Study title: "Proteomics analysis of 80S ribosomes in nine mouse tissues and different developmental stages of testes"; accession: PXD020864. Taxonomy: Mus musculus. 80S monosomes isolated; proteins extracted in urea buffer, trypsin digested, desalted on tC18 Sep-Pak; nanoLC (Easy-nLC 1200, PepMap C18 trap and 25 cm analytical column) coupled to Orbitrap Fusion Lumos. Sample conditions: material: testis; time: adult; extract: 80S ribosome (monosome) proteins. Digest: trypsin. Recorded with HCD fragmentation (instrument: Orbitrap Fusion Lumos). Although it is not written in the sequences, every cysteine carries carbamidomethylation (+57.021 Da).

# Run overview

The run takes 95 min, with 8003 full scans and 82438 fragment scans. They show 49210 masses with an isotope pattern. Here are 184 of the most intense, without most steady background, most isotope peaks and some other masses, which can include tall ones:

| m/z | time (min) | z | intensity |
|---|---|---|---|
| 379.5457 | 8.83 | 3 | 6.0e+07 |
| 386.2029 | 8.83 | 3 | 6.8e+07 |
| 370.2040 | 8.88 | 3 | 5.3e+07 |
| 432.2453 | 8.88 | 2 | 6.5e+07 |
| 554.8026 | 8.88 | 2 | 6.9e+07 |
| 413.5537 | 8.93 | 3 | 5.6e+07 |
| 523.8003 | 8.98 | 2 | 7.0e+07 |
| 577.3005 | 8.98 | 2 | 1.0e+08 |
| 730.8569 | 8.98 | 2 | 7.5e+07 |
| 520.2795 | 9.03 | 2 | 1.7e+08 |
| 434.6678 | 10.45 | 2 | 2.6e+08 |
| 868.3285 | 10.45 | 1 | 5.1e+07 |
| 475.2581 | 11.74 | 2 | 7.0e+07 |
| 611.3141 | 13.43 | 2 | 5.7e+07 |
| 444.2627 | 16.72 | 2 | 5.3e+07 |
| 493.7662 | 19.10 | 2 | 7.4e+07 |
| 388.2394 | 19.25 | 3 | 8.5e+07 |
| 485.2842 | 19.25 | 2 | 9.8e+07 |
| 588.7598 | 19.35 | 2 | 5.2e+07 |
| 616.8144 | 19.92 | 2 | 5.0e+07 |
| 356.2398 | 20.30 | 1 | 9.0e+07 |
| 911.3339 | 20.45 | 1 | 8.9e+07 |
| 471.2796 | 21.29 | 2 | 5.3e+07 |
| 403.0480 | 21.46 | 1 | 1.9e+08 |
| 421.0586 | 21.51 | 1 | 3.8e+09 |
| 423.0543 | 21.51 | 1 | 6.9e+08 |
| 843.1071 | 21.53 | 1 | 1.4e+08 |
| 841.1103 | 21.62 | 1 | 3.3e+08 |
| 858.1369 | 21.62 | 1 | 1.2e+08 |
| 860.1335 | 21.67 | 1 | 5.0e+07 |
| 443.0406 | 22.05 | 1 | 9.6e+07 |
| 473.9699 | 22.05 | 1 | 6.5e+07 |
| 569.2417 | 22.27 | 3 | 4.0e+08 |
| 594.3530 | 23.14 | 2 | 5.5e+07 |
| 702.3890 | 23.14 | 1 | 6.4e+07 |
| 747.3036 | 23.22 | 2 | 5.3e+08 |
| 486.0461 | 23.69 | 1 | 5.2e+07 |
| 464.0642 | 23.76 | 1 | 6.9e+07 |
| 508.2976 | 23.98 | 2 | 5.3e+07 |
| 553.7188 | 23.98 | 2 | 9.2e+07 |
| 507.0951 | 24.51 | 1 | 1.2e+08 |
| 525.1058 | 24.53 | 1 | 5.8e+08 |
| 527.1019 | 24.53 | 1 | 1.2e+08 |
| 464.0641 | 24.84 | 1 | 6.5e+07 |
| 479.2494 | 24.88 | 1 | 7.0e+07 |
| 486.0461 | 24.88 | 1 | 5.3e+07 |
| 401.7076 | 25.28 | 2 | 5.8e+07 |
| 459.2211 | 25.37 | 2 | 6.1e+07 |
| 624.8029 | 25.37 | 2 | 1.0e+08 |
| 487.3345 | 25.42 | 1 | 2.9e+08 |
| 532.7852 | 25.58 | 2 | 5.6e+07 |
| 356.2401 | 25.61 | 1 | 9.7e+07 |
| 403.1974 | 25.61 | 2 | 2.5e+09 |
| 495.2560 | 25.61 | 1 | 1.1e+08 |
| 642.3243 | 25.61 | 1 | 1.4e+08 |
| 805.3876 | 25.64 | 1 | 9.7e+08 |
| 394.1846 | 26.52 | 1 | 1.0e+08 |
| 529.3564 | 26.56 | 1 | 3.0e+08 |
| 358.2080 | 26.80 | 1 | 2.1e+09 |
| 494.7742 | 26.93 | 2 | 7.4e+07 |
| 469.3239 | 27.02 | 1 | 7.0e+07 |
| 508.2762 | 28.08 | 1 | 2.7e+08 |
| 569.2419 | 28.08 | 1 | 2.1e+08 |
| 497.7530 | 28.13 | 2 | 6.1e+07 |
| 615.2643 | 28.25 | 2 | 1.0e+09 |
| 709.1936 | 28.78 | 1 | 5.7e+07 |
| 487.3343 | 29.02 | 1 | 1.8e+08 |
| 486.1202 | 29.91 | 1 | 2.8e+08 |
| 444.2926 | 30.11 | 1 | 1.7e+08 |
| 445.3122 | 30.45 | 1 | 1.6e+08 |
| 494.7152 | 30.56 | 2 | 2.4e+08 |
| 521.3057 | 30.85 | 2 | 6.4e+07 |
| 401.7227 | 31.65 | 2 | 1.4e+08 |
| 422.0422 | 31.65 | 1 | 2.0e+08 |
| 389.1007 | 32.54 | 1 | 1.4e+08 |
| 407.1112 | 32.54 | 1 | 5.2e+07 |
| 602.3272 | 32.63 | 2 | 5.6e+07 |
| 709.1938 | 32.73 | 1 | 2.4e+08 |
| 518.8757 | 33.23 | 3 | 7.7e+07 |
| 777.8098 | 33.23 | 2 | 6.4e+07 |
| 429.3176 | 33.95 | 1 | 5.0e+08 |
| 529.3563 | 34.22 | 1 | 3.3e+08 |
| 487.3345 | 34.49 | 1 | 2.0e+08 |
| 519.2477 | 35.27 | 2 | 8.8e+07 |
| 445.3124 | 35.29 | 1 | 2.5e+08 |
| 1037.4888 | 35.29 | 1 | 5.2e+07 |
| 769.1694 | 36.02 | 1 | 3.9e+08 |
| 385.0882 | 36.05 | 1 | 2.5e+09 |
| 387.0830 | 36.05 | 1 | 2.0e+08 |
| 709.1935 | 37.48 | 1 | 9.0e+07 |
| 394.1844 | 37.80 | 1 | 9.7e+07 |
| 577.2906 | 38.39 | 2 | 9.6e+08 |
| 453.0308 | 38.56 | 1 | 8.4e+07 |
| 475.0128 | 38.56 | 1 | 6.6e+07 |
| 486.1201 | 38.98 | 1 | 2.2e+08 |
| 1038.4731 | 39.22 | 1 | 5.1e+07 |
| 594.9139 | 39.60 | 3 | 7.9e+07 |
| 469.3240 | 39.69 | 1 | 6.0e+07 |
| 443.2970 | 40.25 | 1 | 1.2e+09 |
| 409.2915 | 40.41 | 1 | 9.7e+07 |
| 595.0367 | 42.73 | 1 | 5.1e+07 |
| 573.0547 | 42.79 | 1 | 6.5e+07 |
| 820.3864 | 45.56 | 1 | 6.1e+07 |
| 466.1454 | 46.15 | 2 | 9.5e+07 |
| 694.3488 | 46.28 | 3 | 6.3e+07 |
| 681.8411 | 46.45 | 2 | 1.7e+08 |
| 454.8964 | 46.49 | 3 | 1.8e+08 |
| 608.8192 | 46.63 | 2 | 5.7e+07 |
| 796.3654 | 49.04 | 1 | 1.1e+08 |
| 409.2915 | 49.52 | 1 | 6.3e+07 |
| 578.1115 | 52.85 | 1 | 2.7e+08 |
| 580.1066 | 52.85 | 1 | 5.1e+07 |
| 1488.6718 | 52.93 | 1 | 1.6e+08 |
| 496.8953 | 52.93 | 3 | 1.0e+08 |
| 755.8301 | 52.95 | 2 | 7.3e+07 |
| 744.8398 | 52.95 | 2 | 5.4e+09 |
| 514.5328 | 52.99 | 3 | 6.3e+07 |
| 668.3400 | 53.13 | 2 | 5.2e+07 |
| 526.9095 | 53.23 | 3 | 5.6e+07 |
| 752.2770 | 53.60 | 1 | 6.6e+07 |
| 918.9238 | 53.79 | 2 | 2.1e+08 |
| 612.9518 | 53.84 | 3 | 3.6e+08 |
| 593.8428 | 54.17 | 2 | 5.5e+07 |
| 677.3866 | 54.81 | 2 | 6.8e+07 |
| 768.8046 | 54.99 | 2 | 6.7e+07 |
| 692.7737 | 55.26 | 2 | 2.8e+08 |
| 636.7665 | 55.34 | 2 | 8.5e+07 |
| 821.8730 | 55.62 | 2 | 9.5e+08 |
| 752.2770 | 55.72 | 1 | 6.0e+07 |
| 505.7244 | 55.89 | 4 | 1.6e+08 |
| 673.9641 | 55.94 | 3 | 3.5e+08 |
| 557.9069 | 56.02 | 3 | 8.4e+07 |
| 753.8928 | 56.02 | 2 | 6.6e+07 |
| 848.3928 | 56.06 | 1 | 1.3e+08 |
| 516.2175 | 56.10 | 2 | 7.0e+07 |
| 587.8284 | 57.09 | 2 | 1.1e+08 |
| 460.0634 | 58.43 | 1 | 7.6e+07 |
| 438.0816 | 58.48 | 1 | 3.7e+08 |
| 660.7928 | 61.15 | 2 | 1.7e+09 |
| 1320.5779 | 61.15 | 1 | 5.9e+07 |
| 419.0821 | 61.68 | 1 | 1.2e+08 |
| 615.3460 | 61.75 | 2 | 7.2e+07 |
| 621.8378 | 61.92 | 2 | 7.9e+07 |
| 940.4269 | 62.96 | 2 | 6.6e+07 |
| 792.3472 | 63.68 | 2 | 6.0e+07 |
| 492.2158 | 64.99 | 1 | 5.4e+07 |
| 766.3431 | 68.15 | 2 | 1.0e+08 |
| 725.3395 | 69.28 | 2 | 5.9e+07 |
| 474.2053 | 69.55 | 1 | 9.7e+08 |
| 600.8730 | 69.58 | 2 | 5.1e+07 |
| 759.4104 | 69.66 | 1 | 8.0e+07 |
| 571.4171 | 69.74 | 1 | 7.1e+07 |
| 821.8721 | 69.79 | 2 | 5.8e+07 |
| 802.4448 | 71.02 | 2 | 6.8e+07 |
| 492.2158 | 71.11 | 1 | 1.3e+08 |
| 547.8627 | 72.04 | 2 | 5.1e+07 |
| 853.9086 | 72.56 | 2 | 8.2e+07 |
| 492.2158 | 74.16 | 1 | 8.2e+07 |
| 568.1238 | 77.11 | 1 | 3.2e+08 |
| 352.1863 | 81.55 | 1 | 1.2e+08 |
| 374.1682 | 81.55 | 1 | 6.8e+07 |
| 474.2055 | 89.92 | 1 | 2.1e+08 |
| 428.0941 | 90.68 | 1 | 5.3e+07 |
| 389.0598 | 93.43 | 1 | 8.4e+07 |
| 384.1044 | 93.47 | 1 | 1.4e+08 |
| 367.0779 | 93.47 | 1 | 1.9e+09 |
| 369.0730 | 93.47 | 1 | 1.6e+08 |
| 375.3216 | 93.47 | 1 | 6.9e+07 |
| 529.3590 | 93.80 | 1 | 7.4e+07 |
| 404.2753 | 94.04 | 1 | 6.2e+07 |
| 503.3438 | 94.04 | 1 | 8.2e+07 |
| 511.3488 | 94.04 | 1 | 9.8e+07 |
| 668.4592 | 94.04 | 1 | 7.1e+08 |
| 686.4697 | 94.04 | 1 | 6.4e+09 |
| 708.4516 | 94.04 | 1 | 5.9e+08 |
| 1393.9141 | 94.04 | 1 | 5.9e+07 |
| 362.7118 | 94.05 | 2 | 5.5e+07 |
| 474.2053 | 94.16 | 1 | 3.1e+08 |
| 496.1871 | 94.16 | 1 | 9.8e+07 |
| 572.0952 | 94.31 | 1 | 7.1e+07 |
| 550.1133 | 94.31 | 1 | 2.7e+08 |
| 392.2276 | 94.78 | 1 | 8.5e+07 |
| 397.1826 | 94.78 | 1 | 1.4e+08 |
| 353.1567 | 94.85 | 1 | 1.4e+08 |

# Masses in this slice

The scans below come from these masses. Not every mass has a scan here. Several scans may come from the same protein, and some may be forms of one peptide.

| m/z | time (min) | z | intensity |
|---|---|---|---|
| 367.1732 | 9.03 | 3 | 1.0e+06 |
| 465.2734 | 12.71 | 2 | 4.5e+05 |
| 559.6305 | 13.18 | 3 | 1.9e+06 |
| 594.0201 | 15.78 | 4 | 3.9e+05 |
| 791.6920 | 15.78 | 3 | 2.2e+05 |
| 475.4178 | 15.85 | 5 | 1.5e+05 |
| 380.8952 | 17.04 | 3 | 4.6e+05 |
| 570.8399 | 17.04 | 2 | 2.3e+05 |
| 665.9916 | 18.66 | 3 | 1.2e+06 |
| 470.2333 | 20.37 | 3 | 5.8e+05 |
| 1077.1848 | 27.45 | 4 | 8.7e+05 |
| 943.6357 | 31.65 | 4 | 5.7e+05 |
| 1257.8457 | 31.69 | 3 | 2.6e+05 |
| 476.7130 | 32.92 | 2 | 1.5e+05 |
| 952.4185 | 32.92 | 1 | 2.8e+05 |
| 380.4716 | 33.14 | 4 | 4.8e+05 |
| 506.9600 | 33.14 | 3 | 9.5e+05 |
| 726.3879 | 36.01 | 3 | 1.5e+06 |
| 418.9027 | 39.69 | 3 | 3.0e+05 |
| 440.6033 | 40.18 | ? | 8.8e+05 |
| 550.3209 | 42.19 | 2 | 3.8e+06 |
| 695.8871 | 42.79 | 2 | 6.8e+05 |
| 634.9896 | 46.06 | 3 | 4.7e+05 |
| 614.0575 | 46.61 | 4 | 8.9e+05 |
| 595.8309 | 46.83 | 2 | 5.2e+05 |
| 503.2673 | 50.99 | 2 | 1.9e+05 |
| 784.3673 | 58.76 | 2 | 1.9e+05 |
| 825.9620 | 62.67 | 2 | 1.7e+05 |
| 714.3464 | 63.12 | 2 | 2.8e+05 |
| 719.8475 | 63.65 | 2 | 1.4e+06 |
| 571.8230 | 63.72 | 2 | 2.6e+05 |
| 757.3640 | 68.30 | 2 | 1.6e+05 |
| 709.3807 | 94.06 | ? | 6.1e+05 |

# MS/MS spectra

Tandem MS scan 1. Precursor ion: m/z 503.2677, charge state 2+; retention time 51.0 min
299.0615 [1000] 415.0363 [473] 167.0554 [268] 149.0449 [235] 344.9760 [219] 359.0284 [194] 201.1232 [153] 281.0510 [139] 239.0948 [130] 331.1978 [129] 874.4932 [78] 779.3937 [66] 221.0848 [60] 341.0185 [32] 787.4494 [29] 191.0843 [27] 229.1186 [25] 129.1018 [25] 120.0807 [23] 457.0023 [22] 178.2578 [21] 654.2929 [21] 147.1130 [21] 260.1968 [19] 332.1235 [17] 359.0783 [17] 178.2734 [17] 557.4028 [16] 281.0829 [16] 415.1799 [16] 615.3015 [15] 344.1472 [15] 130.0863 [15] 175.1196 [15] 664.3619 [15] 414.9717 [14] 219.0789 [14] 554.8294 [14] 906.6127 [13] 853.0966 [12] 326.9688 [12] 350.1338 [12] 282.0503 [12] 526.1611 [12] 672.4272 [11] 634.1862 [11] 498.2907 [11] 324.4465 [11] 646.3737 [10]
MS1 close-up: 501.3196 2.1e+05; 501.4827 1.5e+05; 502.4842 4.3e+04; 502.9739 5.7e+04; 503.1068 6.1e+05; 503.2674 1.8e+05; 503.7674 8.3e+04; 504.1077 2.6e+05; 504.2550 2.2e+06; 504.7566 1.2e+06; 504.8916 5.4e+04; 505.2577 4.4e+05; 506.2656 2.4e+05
Proposed sequence: MSDDIAILK
Confidence: probable, 90%
Peak annotations: 129.10 y1-H2O | 130.09 y1-NH3 | 147.11 y1 | 191.08 a2 | 219.08 b2 | 260.20 y2 | 557.40 y5 | 672.43 y6 | 787.45 y7 | 874.49 y8
Probable second peptide in the scan: DIDSFVPSK/2 at m/z 504.26, with 229.12 b2 | 331.20 y3 | 344.15 b3 | 664.36 y6 | 779.39 y7

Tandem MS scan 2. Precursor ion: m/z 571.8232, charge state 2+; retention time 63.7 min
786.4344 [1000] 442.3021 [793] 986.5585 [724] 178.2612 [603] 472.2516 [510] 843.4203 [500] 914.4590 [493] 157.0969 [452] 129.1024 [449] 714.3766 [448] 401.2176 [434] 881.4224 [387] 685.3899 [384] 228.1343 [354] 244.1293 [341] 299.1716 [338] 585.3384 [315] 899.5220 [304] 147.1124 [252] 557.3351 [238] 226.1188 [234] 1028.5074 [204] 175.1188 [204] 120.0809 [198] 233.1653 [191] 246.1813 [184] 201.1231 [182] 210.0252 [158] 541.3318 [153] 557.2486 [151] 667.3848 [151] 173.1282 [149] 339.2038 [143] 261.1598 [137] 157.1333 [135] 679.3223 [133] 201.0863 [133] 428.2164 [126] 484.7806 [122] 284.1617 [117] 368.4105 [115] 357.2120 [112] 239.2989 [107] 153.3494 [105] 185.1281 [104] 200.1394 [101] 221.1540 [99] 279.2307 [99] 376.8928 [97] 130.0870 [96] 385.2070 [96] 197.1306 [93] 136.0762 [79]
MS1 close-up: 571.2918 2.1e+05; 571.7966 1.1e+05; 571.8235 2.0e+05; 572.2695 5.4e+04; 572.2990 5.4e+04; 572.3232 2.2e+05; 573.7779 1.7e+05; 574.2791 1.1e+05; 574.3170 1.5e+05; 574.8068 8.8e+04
Proposed sequence: [Carbamyl]-LSLTQDPVVK
Confidence: probable, 90%
Peak annotations: 129.10 a1 | 130.09 y1-NH3 | 147.11 y1 | 157.10 b1 | 173.13 internal SL-CO | 197.13 internal PV | 201.12 internal SL | 226.12 b2-H2O | 244.13 b2 | 246.18 y2 | 339.20 b3-H2O | 357.21 b3 | 385.21 y7-NH3(2+) | 442.30 y4 | 484.78 y9-H2O(2+) | 557.34 y5 | 667.38 y6-H2O | 685.39 y6 | 786.43 y7 | 899.52 y8 | 986.56 y9

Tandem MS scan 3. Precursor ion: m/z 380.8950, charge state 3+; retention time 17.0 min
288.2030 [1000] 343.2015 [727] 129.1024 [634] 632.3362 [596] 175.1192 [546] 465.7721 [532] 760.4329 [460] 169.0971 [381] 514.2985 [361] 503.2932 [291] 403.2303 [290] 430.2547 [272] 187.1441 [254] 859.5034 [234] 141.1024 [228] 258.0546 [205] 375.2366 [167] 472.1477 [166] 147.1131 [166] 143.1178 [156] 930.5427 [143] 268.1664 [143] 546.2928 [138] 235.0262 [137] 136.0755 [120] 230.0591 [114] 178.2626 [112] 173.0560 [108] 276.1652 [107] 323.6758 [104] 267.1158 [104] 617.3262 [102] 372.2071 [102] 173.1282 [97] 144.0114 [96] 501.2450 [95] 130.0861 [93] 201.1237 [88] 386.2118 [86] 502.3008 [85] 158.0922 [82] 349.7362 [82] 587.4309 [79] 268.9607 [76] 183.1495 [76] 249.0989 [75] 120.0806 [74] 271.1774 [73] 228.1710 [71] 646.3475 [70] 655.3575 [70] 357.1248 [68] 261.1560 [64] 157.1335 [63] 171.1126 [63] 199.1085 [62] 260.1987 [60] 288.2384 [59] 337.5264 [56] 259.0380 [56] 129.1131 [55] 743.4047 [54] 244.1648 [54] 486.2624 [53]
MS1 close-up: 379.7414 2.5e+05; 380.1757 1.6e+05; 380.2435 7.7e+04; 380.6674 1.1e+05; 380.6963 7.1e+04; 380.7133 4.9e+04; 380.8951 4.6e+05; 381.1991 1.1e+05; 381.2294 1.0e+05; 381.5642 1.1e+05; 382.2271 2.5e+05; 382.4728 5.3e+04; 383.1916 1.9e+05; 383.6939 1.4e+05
Proposed sequence: IPAVKEQVTR
Confidence: secure, 99%
Peak annotations: 129.11 immonium R | 158.09 y1-NH3 | 175.12 y1 | 183.15 a2 | 268.17 internal PAV | 276.17 y2 | 343.20 y9(3+) | 372.21 y6-NH3(2+) | 375.24 y3 | 430.25 y7(2+) | 465.77 y8(2+) | 486.26 y4-NH3 | 503.29 y4 | 514.30 y9(2+) | 632.34 y5 | 743.40 y6-NH3 | 760.43 y6 | 859.50 y7 | 930.54 y8

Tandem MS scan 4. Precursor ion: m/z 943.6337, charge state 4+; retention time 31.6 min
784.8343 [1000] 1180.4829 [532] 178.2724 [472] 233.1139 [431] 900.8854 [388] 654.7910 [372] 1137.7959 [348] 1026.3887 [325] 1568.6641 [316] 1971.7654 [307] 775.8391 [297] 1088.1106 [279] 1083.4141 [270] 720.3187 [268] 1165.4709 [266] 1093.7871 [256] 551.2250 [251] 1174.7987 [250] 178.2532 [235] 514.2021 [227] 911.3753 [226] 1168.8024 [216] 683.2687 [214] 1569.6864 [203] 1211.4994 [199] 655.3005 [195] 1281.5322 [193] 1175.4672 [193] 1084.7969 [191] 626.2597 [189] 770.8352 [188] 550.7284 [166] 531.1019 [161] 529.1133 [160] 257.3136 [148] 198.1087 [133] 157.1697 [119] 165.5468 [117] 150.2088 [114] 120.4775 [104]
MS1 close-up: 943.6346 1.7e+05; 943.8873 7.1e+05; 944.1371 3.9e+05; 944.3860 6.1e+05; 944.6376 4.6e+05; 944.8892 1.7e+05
Proposed sequence: TGSEHNGPMDGQSGSETSPDPPKGSSQHTDSGEMEVD
Confidence: probable, 90%
Peak annotations: 233.11 y2 | 626.26 b6 | 683.27 b7 | 900.89 y17(2+) | 911.38 b9 | 1026.39 b10 | 1083.41 b11 | 1093.79 b33(3+) | 1165.47 y22(2+) | 1180.48 b35(3+) | 1971.77 b20

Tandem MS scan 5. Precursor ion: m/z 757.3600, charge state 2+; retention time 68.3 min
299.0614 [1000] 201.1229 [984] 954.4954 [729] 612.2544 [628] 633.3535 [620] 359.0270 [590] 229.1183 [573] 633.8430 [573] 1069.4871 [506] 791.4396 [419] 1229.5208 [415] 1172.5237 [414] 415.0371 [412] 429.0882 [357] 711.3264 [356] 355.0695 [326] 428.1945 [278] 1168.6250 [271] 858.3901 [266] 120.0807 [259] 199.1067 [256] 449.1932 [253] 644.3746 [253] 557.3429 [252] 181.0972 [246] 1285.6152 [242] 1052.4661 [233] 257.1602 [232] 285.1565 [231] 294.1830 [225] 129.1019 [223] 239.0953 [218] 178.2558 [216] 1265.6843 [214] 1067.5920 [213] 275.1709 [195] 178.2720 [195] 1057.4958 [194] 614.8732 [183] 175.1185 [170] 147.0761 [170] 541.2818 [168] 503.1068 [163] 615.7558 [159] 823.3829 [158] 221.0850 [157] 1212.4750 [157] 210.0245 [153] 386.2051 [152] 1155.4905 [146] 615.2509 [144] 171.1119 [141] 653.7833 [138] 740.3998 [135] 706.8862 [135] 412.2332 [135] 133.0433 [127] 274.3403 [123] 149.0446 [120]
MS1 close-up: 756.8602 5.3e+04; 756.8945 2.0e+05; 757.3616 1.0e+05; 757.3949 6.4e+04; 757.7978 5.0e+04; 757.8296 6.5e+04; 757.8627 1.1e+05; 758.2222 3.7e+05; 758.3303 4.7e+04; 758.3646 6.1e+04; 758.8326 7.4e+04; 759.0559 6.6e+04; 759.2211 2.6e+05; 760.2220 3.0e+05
Proposed sequence: DIIDSFYQEQKQ
Confidence: secure, 99%
Peak annotations: 120.08 immonium F | 147.08 y1 | 201.12 a2 | 229.12 b2 | 257.16 y2-H2O | 275.17 y2 | 386.21 y3-NH3 | 1057.50 y8 | 1155.49 y9-NH3 | 1172.52 y9 | 1285.62 y10

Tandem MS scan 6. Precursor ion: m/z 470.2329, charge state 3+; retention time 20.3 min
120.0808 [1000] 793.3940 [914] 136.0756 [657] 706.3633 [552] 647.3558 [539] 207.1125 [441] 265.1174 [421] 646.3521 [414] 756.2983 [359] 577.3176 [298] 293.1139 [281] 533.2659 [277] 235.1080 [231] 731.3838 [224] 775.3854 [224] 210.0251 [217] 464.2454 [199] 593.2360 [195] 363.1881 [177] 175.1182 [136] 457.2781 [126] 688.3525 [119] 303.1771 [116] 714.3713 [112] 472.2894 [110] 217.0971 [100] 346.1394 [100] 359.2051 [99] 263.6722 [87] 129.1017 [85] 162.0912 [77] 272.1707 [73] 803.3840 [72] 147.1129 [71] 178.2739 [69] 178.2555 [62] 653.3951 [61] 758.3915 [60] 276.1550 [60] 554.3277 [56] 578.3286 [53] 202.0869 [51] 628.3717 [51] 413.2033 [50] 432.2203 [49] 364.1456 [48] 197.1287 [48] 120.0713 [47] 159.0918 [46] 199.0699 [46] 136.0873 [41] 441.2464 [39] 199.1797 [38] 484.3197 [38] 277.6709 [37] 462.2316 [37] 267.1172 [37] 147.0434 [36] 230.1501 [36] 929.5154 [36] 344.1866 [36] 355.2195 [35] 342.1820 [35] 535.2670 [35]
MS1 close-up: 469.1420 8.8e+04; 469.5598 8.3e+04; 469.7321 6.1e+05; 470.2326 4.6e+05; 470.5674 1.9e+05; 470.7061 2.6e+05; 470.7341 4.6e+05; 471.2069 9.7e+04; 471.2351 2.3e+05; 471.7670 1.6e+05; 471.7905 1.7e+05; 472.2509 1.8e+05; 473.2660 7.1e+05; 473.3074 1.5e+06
Proposed sequence: TKNIPVYECER
Confidence: secure, 99%
Peak annotations: 136.08 immonium Y | 175.12 y1 | 230.15 b2 | 277.67 b5(2+) | 344.19 b3 | 457.28 b4 | 464.25 b8-H2O(2+) | 533.27 y8(2+) | 554.33 b5 | 593.24 y4 | 653.40 b6 | 756.30 y5
Probable second peptide in the scan: FSELTSEK/2 at m/z 470.73, with 147.11 y1 | 235.11 b2 | 276.16 y2 | 363.19 y3 | 577.32 y5 | 706.36 y6 | 793.39 y7

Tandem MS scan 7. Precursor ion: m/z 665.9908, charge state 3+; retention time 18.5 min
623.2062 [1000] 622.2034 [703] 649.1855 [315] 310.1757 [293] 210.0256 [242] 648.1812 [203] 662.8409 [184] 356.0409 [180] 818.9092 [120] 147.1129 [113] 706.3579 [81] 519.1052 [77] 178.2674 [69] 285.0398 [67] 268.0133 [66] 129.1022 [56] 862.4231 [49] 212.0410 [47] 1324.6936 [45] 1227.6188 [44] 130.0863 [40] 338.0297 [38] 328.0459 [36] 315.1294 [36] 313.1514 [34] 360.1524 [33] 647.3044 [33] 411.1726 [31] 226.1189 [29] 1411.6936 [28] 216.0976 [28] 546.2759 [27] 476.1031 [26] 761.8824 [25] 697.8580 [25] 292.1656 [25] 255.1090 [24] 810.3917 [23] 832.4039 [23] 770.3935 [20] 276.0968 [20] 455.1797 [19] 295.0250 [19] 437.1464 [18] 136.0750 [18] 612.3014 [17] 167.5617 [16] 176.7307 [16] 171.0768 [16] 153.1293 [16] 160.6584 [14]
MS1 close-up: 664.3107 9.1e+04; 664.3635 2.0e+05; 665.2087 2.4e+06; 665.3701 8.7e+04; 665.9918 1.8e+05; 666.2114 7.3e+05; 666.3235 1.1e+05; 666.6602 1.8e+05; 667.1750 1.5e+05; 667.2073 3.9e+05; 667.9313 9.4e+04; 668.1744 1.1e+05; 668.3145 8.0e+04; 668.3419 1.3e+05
Proposed sequence: GSQSPQSPPGAQGNWNQKK
Confidence: probable, 90%
Peak annotations: 129.10 y1-H2O | 130.09 y1-NH3 | 147.11 y1 | 255.11 b3-H2O | 360.15 b4 | 662.84 y12(2+) | 697.86 y13-NH3(2+) | 706.36 y13(2+) | 761.88 y14-NH3(2+) | 770.39 y14(2+) | 810.39 y15-NH3(2+) | 818.91 y15(2+) | 862.42 y16(2+) | 1227.62 y11 | 1324.69 y12 | 1411.69 y13

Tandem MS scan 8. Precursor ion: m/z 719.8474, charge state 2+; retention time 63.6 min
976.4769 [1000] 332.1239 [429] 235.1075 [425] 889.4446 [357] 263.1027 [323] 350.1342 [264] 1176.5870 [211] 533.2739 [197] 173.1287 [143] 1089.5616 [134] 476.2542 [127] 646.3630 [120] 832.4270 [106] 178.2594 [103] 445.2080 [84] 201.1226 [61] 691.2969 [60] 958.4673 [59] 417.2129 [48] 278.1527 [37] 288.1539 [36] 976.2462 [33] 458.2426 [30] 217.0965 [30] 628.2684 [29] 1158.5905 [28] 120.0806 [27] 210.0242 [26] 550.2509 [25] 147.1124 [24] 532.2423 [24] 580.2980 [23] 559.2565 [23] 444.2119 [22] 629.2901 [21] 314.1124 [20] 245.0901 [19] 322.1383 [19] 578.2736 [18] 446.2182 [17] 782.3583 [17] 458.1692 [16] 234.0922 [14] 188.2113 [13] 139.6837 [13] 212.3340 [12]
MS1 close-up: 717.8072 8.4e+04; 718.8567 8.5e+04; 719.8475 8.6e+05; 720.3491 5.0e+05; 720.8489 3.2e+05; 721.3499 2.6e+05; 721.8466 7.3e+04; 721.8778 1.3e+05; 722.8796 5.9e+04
Proposed sequence: DFSISGGELGPTMK
Confidence: secure, 99%
Peak annotations: 120.08 immonium F | 147.11 y1 | 173.13 internal SI-CO | 201.12 internal SI | 235.11 a2 | 245.09 b2-H2O | 263.10 b2 | 278.15 y2 | 288.15 internal SIS | 322.14 a3 | 332.12 b3-H2O | 350.13 b3 | 445.21 b4-H2O | 458.24 y4-H2O | 476.25 y4 | 532.24 b5-H2O | 533.27 y5 | 550.25 b5 | 646.36 y6 | 832.43 y8 | 889.44 y9 | 958.47 y10-H2O | 976.48 y10 | 1089.56 y11 | 1158.59 y12-H2O | 1176.59 y12

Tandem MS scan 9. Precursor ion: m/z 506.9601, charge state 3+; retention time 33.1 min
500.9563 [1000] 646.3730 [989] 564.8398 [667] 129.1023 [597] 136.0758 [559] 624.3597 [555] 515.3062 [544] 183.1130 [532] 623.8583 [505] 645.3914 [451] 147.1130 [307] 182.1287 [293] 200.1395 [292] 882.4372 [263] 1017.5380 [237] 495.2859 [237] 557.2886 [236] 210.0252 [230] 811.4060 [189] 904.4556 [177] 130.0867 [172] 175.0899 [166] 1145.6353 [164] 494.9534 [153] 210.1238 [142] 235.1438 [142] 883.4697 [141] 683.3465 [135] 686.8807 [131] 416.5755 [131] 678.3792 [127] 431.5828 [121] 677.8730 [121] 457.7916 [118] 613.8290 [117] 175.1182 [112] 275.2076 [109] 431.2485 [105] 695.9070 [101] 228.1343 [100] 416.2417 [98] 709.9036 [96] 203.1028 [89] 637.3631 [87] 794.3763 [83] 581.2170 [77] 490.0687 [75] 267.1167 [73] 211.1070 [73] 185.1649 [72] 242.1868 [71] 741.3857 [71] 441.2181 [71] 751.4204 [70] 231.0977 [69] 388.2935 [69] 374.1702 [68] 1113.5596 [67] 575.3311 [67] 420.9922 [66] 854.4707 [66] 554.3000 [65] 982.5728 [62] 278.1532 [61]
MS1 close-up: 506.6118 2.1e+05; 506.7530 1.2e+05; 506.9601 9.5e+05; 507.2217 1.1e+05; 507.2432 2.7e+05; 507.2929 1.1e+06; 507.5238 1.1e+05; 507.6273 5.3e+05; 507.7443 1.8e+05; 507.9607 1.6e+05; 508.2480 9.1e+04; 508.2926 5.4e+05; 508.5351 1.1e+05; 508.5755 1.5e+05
Proposed sequence: QVYVDRLQELKK
Confidence: secure, 99%
Peak annotations: 129.10 y1-H2O | 130.09 y1-NH3 | 136.08 immonium Y | 147.11 y1 | 200.14 a2 | 210.12 b2-H2O | 211.11 b2-NH3 | 228.13 b2 | 242.19 internal LK | 275.21 y2 | 374.17 b3-NH3 | 388.29 y3 | 431.25 y10(3+) | 431.58 y10(3+) iso1 | 457.79 y7(2+) | 500.96 precursor-H2O(3+) | 515.31 y8(2+) | 557.29 b9-H2O(2+) | 564.84 y9(2+) | 613.83 b10-H2O(2+) | 637.36 y10-H2O(2+) | 645.39 y5 | 646.37 y10(2+) | 677.87 b11-H2O(2+) | 678.38 b11-H2O(2+) iso1 | 686.88 b11(2+) | 695.91 y11(2+) | 1113.56 b9-H2O
Probable second peptide in the scan: MAQELYMK/2 at m/z 507.24, with 278.15 y2 | 441.22 y3 | 554.30 y4 | 683.35 y5 | 811.41 y6 | 882.44 y7

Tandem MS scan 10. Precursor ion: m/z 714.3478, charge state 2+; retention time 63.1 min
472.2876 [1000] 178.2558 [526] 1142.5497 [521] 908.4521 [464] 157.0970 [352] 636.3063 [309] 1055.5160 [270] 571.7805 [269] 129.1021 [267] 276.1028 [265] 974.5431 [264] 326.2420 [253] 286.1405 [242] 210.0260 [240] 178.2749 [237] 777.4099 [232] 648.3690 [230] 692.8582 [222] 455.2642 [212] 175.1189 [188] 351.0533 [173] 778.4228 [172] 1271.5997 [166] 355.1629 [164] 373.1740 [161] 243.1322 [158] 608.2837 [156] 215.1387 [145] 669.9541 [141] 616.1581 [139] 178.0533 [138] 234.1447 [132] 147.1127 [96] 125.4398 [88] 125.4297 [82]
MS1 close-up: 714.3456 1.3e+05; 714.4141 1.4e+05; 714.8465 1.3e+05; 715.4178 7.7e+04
Proposed sequence: [Carbamyl]-LESFMETGKGASK
Confidence: favoured, 80%
Peak annotations: 129.10 a1 | 147.11 y1 | 157.10 b1 | 234.14 y2 | 286.14 b2 | 355.16 b3-H2O | 373.17 b3 | 472.29 y5-H2O | 571.78 y11(2+) | 636.31 y12(2+) | 648.37 y7 | 777.41 y8 | 908.45 y9 | 1055.52 y10 | 1142.55 y11 | 1271.60 y12

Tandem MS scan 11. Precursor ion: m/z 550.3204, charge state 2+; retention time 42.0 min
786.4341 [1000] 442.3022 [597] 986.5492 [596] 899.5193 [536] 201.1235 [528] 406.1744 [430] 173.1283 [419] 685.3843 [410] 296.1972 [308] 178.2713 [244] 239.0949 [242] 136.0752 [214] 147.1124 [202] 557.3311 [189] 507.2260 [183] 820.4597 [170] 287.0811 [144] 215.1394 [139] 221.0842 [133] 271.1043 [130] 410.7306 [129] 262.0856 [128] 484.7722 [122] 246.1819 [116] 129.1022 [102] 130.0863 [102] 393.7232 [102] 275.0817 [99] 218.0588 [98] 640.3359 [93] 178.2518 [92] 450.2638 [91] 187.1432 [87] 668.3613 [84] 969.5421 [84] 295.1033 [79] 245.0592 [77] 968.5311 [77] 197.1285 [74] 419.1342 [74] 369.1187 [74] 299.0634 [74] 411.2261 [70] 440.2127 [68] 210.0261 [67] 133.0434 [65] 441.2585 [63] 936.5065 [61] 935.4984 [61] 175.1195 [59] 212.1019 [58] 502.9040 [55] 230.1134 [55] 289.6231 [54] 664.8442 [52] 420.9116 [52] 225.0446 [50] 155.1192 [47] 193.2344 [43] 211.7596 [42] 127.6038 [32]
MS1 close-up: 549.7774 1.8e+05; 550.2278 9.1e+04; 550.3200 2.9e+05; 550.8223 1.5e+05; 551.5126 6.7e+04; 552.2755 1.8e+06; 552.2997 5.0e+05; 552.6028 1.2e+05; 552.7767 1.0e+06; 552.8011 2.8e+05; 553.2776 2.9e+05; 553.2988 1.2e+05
Against scan 2, the neutral mass is about 43.01 Da lighter. Shared peaks include that scan's y1, y2, y4, y5, y6, y7, y8 and y9. Moved by the same mass: scan 2's b2 to 201.12.
Proposed sequence: LSLTQDPVVK
Confidence: secure, 99%
Peak annotations: 129.10 y1-H2O | 130.09 y1-NH3 | 147.11 y1 | 173.13 a2 | 187.14 internal LT-CO | 197.13 internal PV | 201.12 b2 | 212.10 internal TQ-H2O | 215.14 internal LT | 230.11 internal TQ | 246.18 y2 | 296.20 b3-H2O | 393.72 y7(2+) | 411.23 internal DPVV | 440.21 internal QDPV | 441.26 y8-H2O(2+) | 442.30 y4 | 450.26 y8(2+) | 484.77 y9-H2O(2+) | 557.33 y5 | 640.34 b6-H2O | 668.36 y6-NH3 | 685.38 y6 | 786.43 y7 | 899.52 y8 | 936.51 b9-NH3 | 968.53 y9-H2O | 969.54 y9-H2O iso1 | 986.55 y9

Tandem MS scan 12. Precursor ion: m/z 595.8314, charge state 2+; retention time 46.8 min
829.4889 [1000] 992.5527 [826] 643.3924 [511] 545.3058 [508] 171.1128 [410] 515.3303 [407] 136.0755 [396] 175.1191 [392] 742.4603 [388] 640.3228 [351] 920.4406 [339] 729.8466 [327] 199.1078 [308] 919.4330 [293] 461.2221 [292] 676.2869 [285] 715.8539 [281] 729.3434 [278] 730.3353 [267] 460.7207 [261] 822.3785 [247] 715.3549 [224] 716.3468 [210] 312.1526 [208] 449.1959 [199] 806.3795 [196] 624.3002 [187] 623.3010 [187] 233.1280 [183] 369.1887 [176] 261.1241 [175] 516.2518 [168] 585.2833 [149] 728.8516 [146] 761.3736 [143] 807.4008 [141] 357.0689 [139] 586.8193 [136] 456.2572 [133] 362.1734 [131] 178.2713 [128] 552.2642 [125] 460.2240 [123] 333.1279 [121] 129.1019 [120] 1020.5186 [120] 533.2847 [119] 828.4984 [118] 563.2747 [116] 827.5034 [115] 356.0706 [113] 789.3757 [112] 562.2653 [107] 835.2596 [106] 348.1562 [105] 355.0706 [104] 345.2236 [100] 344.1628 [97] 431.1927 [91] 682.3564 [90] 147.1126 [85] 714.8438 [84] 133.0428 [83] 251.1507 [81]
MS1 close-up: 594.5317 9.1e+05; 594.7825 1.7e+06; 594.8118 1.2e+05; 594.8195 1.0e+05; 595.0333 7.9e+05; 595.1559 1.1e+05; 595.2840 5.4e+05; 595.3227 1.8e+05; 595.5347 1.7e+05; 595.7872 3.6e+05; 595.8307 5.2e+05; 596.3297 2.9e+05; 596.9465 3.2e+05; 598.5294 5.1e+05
Proposed sequence: TPYSVQGLAVR
Confidence: secure, 99%
Peak annotations: 136.08 immonium Y | 171.11 a2 | 175.12 y1 | 199.11 b2 | 233.13 internal PY-CO | 261.12 internal PY | 344.16 b3-H2O | 345.22 y3 | 348.16 internal PYS | 362.17 b3 | 431.19 b4-H2O | 515.33 y5 | 545.31 y10(2+) | 586.82 precursor-H2O(2+) | 643.39 y6 | 742.46 y7 | 829.49 y8 | 992.55 y9

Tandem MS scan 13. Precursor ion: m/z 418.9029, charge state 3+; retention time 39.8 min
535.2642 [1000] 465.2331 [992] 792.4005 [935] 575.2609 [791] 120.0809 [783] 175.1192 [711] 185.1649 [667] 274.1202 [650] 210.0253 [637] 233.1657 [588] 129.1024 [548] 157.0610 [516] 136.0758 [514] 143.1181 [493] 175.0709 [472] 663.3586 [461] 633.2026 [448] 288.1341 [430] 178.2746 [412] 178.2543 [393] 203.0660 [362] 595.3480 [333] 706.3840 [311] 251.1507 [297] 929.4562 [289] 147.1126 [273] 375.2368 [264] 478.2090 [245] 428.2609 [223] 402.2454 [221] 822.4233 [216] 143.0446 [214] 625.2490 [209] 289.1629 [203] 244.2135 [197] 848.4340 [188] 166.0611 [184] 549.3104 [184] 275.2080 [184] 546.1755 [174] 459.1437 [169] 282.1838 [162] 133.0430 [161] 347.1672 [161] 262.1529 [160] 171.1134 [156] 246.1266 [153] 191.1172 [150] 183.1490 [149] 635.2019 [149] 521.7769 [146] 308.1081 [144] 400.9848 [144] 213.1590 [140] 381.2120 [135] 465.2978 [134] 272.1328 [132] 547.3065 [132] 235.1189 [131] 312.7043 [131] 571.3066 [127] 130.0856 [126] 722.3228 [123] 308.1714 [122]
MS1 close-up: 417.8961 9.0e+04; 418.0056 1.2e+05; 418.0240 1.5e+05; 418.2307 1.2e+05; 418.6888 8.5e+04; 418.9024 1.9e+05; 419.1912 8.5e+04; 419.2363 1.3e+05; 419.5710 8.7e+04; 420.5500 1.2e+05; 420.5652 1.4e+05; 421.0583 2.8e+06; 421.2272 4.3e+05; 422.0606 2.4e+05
Proposed sequence: IVIHENFINR
Confidence: secure, 99%
Peak annotations: 120.08 immonium F | 175.12 y1 | 185.16 a2 | 213.16 b2 | 272.13 y2-NH3 | 289.16 y2 | 402.25 y3 | 465.23 y7(2+) | 521.78 y8(2+) | 549.31 y4 | 571.31 y9(2+) | 663.36 y5 | 706.38 b6 | 792.40 y6 | 929.46 y7

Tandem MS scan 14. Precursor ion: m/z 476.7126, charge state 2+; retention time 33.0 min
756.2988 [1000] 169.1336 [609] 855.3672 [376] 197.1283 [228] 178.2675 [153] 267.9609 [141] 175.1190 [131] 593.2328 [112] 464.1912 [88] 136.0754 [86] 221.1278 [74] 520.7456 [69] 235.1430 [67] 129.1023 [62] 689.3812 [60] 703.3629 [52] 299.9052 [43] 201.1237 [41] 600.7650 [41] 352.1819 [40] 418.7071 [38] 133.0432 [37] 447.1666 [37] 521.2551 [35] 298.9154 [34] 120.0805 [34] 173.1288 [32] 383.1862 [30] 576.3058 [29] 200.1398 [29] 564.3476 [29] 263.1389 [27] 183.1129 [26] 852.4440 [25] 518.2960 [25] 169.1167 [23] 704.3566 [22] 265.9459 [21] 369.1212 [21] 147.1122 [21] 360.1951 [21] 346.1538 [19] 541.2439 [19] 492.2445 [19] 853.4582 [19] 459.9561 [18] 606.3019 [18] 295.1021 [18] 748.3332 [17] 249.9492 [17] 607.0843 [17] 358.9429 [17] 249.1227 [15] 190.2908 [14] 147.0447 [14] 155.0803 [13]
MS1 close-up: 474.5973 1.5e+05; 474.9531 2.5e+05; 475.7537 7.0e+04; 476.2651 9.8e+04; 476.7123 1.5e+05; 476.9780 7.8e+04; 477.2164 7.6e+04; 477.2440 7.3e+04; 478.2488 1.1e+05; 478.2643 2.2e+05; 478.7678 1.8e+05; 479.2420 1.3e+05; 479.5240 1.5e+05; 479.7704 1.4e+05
Against scan 6, the neutral mass is about 456.27 Da lighter. Recurring here: that scan's y1, y4 and y5. Moved by the same mass: scan 6's b6 to 197.13 (b2 here).
Proposed sequence: PVYECER
Confidence: secure, 98%
Peak annotations: 133.04 immonium C(cam) | 136.08 immonium Y | 169.13 a2 | 175.12 y1 | 197.13 b2 | 235.14 internal VY-CO | 263.14 internal VY | 360.20 b3 | 447.17 y3-NH3 | 464.19 y3 | 593.23 y4 | 756.30 y5 | 855.37 y6

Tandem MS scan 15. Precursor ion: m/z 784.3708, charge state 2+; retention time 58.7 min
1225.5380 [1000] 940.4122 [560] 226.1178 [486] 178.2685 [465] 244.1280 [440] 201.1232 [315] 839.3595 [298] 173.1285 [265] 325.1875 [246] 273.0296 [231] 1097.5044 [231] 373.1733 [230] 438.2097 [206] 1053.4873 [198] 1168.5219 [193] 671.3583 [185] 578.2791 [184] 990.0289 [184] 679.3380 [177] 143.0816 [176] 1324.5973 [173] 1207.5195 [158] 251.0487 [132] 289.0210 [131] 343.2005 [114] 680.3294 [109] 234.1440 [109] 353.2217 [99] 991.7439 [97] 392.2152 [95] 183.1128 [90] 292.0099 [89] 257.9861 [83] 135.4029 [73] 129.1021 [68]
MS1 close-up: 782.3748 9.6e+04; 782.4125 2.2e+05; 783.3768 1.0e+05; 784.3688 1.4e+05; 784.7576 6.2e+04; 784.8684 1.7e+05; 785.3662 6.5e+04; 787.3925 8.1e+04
Proposed sequence: [Carbamyl]-VTVGDITCTGEGTSK
Confidence: favoured, 75%
Peak annotations: 129.10 y1-H2O | 143.08 b1 | 173.13 internal TV-CO | 183.11 internal TV-H2O | 201.12 internal TV | 226.12 b2-H2O | 234.14 y2 | 244.13 b2 | 325.19 b3-H2O | 343.20 b3 | 373.17 internal TVGD | 392.22 y4 | 578.28 y6 | 679.34 y7 | 839.36 y8 | 940.41 y9 | 1053.49 y10 | 1168.52 y11 | 1207.52 y12-H2O | 1225.54 y12 | 1324.60 y13

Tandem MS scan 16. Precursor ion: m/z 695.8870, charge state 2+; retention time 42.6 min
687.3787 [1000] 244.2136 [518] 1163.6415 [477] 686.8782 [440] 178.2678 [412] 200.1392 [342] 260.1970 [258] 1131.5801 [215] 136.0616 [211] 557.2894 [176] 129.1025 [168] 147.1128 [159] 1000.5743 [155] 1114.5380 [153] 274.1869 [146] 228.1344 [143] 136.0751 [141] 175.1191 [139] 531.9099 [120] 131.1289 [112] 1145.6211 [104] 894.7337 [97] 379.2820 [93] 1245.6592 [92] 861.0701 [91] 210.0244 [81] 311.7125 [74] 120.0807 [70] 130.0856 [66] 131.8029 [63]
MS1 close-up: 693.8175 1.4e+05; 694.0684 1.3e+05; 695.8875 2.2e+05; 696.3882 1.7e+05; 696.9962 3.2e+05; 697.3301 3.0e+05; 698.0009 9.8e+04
Compared with scan 9, this peptide measures about 128.10 Da lighter. Recurring here: that scan's b2 and y1. Moved by the same mass: that scan's y3 to 260.20 (y2 here).
Proposed sequence: QVYVDRLQELK
Confidence: favoured, 80%
Peak annotations: 129.10 y1-H2O | 130.09 y1-NH3 | 136.08 immonium Y | 147.11 y1 | 200.14 a2 | 228.13 b2 | 260.20 y2 | 557.29 b9-H2O(2+) | 686.88 precursor-H2O(2+) | 687.38 precursor-NH3(2+) | 1000.57 y8 | 1131.58 b9 | 1145.62 y9-H2O | 1163.64 y9

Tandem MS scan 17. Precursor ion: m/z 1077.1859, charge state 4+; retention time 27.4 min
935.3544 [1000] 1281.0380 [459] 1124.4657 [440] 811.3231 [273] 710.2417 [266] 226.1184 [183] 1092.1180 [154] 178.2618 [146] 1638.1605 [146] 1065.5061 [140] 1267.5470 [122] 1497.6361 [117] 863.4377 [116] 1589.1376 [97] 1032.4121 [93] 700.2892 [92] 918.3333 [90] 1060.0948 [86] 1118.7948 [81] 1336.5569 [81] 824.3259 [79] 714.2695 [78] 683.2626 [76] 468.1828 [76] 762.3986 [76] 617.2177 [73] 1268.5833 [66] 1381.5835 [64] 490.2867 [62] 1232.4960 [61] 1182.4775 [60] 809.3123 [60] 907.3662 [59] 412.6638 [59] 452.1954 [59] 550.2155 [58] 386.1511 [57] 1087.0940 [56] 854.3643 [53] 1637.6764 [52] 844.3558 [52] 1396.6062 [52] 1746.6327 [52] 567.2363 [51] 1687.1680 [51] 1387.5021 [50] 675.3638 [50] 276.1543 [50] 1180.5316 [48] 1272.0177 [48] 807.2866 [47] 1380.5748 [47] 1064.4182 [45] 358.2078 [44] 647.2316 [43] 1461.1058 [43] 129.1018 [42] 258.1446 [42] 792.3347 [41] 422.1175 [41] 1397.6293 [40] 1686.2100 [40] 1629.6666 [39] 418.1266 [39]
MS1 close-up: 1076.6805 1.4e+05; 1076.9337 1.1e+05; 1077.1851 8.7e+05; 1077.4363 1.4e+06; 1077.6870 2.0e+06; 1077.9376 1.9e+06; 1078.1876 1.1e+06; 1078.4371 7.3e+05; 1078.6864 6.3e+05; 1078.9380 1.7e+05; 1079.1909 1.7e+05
Proposed sequence: KCTCCPQPPPCCAQPTCCSSENKTESDSDTSGQTLEK
Confidence: secure, 99%
Peak annotations: 129.10 y1-H2O | 226.12 internal PQ | 258.14 y2-H2O | 276.15 y2 | 386.15 internal CPQ | 422.12 internal CTC | 452.20 internal PPPC | 468.18 b7(2+) | 490.29 y4 | 550.22 b4 | 617.22 internal PCCAQ | 675.36 y6 | 683.26 internal PPPCCA | 710.24 b5 | 714.27 internal PPCCAQ | 762.40 y7 | 807.29 b6 | 809.31 b13(2+) | 854.36 y23(3+) | 863.44 y8 | 918.33 b7-NH3 | 935.35 b7 | 1032.41 b8 | 1065.51 y10 | 1092.12 y29(3+) | 1124.47 y30(3+) | 1180.53 y11 | 1232.50 y22(2+) | 1267.55 y12 | 1272.02 y23-H2O(2+) | 1281.04 y23(2+) | 1336.56 y24-NH3(2+) | 1380.57 y25(2+) | 1396.61 y13 | 1497.64 y14 | 1589.14 y28(2+) | 1637.68 y29(2+) | 1686.21 y30(2+)

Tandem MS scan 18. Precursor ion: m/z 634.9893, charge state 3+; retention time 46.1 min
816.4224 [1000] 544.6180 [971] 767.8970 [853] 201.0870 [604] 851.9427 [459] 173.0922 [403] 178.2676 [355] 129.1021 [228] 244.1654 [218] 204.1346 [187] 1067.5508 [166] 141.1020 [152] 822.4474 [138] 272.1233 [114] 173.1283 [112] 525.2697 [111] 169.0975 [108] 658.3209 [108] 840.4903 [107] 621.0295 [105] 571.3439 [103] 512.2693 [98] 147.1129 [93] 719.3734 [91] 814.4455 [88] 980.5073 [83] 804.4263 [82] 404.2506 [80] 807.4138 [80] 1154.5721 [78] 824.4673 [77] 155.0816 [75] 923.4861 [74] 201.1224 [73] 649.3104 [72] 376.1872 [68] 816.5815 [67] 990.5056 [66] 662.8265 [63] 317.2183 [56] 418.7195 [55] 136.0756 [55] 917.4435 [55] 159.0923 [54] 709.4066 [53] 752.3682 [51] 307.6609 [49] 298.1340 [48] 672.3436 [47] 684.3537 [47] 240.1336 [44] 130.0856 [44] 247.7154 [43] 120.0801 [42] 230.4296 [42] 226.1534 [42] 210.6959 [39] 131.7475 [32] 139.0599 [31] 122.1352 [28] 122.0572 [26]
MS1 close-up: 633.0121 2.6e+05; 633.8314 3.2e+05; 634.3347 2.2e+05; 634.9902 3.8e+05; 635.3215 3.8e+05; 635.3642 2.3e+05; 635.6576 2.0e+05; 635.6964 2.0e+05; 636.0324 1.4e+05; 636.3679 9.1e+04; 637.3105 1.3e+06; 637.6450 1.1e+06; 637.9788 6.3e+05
Proposed sequence: AEAPPLQREDSGTFSLGK
Confidence: secure, 99%
Peak annotations: 120.08 immonium F | 129.10 y1-H2O | 130.09 y1-NH3 | 141.10 internal AP-CO | 147.11 y1 | 169.10 internal AP | 173.09 a2 | 173.13 internal SL-CO | 201.09 b2 | 201.12 internal SL | 204.13 y2 | 272.12 b3 | 317.22 y3 | 404.25 y4 | 544.62 y15(3+) | 662.83 y12(2+) | 719.37 y13(2+) | 767.90 y14(2+) | 807.41 y15-H2O(2+) | 816.42 y15(2+) | 851.94 y16(2+)

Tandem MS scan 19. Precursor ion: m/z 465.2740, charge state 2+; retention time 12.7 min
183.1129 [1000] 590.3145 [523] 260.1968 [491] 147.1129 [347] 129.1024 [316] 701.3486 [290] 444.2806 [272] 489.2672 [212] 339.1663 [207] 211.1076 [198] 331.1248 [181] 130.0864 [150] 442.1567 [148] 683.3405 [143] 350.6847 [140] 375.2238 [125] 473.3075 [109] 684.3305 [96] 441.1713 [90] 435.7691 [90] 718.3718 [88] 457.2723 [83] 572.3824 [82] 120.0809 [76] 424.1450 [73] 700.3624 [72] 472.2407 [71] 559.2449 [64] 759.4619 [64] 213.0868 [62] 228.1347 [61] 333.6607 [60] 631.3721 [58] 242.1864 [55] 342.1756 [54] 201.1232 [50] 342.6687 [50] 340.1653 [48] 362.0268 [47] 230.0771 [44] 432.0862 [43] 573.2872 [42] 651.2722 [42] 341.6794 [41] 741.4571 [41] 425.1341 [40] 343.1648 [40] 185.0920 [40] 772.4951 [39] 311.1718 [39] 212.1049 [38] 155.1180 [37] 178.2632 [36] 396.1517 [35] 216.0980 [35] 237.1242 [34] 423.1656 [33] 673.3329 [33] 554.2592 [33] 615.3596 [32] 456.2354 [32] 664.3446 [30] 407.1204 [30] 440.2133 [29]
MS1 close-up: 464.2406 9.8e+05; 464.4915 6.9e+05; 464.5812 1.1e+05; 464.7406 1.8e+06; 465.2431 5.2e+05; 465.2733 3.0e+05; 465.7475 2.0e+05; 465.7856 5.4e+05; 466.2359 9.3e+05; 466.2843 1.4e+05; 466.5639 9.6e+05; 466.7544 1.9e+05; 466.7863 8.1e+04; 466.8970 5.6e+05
Proposed sequence: [Carbamyl]-NTVVPTKK
Confidence: outside chance, 30%
Peak annotations: 129.10 y1-H2O | 130.09 y1-NH3 | 147.11 y1 | 340.17 b3-H2O | 440.21 b4-NH3 | 473.31 y4 | 572.38 y5 | 772.50 y7

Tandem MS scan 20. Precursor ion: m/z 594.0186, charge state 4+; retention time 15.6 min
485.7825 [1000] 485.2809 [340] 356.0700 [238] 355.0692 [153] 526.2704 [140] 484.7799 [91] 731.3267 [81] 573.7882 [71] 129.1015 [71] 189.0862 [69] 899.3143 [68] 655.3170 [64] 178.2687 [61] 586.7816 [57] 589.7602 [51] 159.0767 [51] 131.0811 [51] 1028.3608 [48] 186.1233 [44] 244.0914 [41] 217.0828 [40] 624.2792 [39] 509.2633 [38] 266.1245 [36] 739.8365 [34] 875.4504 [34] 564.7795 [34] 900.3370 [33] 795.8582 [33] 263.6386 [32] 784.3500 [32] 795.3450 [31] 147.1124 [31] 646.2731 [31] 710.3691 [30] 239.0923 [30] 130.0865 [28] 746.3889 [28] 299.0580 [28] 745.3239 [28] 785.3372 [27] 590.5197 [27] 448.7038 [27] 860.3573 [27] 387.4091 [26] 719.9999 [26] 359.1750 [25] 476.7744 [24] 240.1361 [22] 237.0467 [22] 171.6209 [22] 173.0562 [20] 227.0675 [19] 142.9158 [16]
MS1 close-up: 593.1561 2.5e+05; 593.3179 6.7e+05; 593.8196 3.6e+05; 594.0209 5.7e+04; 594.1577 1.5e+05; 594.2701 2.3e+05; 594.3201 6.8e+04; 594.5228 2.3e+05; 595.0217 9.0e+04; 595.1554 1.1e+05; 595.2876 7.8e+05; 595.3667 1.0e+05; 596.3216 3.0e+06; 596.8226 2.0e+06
Proposed sequence: SEGKEDVDKMQVDQEEGGHQK
Confidence: secure, 99%
Peak annotations: 129.10 y1-H2O | 130.09 y1-NH3 | 147.11 y1 | 189.09 a2 | 217.08 b2 | 244.09 internal EGG | 263.64 y5(2+) | 266.12 b5(2+) | 359.18 internal MQV | 526.27 y5 | 589.76 precursor-NH3(4+) | 624.28 b11(2+) | 646.27 b6 | 655.32 y6 | 731.33 b13(2+) | 745.32 b7 | 784.35 y7 | 795.35 b14(2+) | 860.36 b8

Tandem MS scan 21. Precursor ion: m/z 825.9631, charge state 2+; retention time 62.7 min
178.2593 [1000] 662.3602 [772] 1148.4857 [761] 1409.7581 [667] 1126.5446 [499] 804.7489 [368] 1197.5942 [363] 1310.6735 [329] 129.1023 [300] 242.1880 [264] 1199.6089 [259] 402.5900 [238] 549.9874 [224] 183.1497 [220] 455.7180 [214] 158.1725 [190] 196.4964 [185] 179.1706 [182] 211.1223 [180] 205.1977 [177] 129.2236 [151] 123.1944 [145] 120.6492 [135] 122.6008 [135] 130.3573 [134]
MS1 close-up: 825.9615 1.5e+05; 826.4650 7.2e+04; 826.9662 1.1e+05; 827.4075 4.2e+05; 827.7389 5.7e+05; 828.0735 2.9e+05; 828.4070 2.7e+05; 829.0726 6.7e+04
Proposed sequence: LKVLATTFDPYLGGR
Confidence: probable, 90%
Peak annotations: 242.19 b2 | 662.36 y6 | 1126.54 y10 | 1197.59 y11 | 1310.67 y12 | 1409.76 y13

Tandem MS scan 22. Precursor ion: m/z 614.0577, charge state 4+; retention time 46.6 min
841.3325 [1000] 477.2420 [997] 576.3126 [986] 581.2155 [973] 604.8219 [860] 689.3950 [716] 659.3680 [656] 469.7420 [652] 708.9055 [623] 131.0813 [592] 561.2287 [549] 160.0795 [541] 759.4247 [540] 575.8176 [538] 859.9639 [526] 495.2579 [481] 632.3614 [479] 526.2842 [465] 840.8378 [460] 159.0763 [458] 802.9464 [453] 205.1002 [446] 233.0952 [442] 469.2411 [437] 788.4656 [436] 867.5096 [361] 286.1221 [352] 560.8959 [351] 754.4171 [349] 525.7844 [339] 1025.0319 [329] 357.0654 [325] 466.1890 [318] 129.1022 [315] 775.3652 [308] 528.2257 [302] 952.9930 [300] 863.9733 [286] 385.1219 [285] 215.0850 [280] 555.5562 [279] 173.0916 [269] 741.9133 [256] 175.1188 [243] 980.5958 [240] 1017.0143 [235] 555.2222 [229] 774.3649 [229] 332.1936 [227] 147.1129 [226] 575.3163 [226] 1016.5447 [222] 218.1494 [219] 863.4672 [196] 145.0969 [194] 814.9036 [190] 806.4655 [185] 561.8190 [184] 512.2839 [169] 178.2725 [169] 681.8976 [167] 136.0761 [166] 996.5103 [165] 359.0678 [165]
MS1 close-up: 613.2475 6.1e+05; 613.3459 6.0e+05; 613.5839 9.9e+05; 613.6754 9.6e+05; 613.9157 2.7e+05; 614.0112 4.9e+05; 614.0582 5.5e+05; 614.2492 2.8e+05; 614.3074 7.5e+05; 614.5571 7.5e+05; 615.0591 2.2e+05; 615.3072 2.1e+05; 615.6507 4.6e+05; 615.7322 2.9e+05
Proposed sequence: MTATGSGENSTVAEHLIAQHSAIK
Confidence: secure, 99%
Peak annotations: 129.10 y1-H2O | 147.11 y1 | 205.10 a2 | 215.09 b2-H2O | 233.10 b2 | 286.12 b3-H2O | 659.37 y12(2+) | 708.91 y13(2+) | 754.42 y7 | 759.42 y14(2+) | 802.95 y15(2+) | 859.96 y16(2+) | 867.51 y8 | 952.99 y18(2+) | 980.60 y9 | 996.51 y19(2+) | 1025.03 y20(2+)
Probable second peptide in the scan: LDKSQIHDIVLVGGSTR/3 at m/z 613.34, with 175.12 y1 | 477.24 y5 | 576.31 y6 | 689.40 y7 | 788.47 y8

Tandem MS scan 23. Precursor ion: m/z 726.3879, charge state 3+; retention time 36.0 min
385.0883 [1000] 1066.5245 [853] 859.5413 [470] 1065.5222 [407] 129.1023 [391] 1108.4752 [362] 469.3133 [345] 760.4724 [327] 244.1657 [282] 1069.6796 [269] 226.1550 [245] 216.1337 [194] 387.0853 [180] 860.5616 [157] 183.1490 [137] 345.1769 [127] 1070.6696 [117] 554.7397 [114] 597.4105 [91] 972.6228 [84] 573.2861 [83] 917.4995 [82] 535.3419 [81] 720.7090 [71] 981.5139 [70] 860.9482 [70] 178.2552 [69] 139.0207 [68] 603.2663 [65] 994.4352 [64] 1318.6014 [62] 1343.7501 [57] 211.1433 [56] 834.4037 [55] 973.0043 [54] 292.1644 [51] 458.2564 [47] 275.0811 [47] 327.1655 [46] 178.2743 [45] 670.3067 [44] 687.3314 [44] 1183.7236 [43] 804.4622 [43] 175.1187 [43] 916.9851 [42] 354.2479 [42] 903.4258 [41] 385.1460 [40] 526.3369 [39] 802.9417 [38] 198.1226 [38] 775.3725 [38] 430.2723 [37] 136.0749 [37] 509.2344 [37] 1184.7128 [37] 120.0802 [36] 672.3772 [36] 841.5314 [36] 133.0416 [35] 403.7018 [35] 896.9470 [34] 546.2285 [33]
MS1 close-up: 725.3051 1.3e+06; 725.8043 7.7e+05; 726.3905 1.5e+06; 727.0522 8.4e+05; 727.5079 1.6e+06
Proposed sequence: SKELDNFCNPIVYKPKPK
Confidence: secure, 99%
Peak annotations: 120.08 immonium F | 129.10 y1-H2O | 133.04 immonium C(cam) | 136.07 immonium Y | 183.15 internal PI-CO | 198.12 b2-H2O | 211.14 internal PI | 216.13 b2 | 226.16 y2-H2O | 244.17 y2 | 275.08 internal CN | 292.16 internal YK | 327.17 b3-H2O | 345.18 b3 | 354.25 y3-H2O | 430.27 y7(2+) | 458.26 b4 | 469.31 y4 | 535.34 y9(2+) | 546.23 b9-NH3(2+) | 554.74 b9(2+) | 573.29 b5 | 597.41 y5 | 603.27 b10(2+) | 670.31 b6-NH3 | 672.38 y11(2+) | 687.33 b6 | 720.71 precursor-NH3(3+) | 760.47 y6 | 802.94 y13(2+) | 834.40 b7 | 859.54 y7 | 916.99 y15(2+) | 972.62 y8 | 973.00 y16-NH3(2+) | 981.51 y16(2+) | 994.44 b8 | 1069.68 y9 | 1108.48 b9 | 1183.72 y10 | 1318.60 b11 | 1343.75 y11

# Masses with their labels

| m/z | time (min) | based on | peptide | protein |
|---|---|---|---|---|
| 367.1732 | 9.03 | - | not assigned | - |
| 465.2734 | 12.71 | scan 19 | [Carbamyl]-NTVVPTKK (only a guess) | Hspa5, if the peptide is right |
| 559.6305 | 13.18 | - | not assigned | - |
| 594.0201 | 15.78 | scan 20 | SEGKEDVDKMQVDQEEGGHQK | Hspa4l |
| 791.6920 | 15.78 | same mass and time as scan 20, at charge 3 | SEGKEDVDKMQVDQEEGGHQK | Hspa4l |
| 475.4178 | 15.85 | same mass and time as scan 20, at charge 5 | SEGKEDVDKMQVDQEEGGHQK | Hspa4l |
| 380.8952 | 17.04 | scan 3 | IPAVKEQVTR | Hspa4l |
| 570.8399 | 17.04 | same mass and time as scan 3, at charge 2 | IPAVKEQVTR | Hspa4l |
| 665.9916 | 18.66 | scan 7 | GSQSPQSPPGAQGNWNQKK | Smcp |
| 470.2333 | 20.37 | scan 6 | TKNIPVYECER | Prkra |
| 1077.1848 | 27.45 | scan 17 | KCTCCPQPPPCCAQPTCCSSENKTESDSDTSGQTLEK | Smcp |
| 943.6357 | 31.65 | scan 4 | TGSEHNGPMDGQSGSETSPDPPKGSSQHTDSGEMEVD | Hspa4l |
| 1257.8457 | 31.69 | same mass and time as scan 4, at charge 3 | TGSEHNGPMDGQSGSETSPDPPKGSSQHTDSGEMEVD | Hspa4l |
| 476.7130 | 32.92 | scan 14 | PVYECER | Prkra |
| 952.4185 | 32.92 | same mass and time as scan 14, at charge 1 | PVYECER | Prkra |
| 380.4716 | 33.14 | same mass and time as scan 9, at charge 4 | QVYVDRLQELKK | Hspa4l |
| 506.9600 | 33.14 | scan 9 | QVYVDRLQELKK | Hspa4l |
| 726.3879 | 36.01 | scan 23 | SKELDNFCNPIVYKPKPK | Hspa4l |
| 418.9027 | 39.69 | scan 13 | IVIHENFINR | Prss46 |
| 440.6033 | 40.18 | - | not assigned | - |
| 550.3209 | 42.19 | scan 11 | LSLTQDPVVK | Hspa4l |
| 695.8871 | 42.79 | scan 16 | QVYVDRLQELK (uncertain) | Hspa4l, if the peptide is right |
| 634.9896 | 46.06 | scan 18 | AEAPPLQREDSGTFSLGK | Prkra |
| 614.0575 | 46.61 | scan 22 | MTATGSGENSTVAEHLIAQHSAIK | Cops6 |
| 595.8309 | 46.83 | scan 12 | TPYSVQGLAVR | Prss46 |
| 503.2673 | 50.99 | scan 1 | MSDDIAILK | Prss46 |
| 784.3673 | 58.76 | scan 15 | [Carbamyl]-VTVGDITCTGEGTSK (uncertain) | Prkra, if the peptide is right |
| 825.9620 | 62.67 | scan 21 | LKVLATTFDPYLGGR | Hspa4l |
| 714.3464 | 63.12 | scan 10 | [Carbamyl]-LESFMETGKGASK (uncertain) | Prkra, if the peptide is right |
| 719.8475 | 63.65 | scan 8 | DFSISGGELGPTMK | Acsbg1 |
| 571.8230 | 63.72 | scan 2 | [Carbamyl]-LSLTQDPVVK | Hspa4l |
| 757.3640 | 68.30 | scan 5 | DIIDSFYQEQKQ | Acsbg1 |
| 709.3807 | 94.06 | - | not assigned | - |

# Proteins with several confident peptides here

- Scans 1, 12 and 13: 3 peptides of Serine protease 46 (Prss46, Q5M8S2). These scans cover residues 117-135 and 180-190 of its 314 residues.
- Scans 2, 3, 4, 9, 11, 20, 21 and 23: 7 peptides of Heat shock 70 kDa protein 4L (Hspa4l, P48722). These scans cover residues 220-234, 347-356, 519-539, 672-683, 758-767, 775-792 and 802-838 of its 838 residues. Scan 16 may belong here too.
- Scans 5 and 8: 2 peptides of Long-chain-fatty-acid--CoA ligase ACSBG1 (Acsbg1, Q99PU5). These scans cover residues 685-698 and 710-721 of its 721 residues.
- Scans 6, 14 and 18: 3 peptides of Interferon-inducible double-stranded RNA-dependent protein kinase activator A (Prkra, Q9WTX2). These scans cover residues 8-25 and 46-56 of its 313 residues. Scans 10 and 15 may belong here too.
- Scans 7 and 17: 2 peptides of Sperm mitochondrial-associated cysteine-rich protein (Smcp, P15265). These scans cover residues 85-140 of its 143 residues.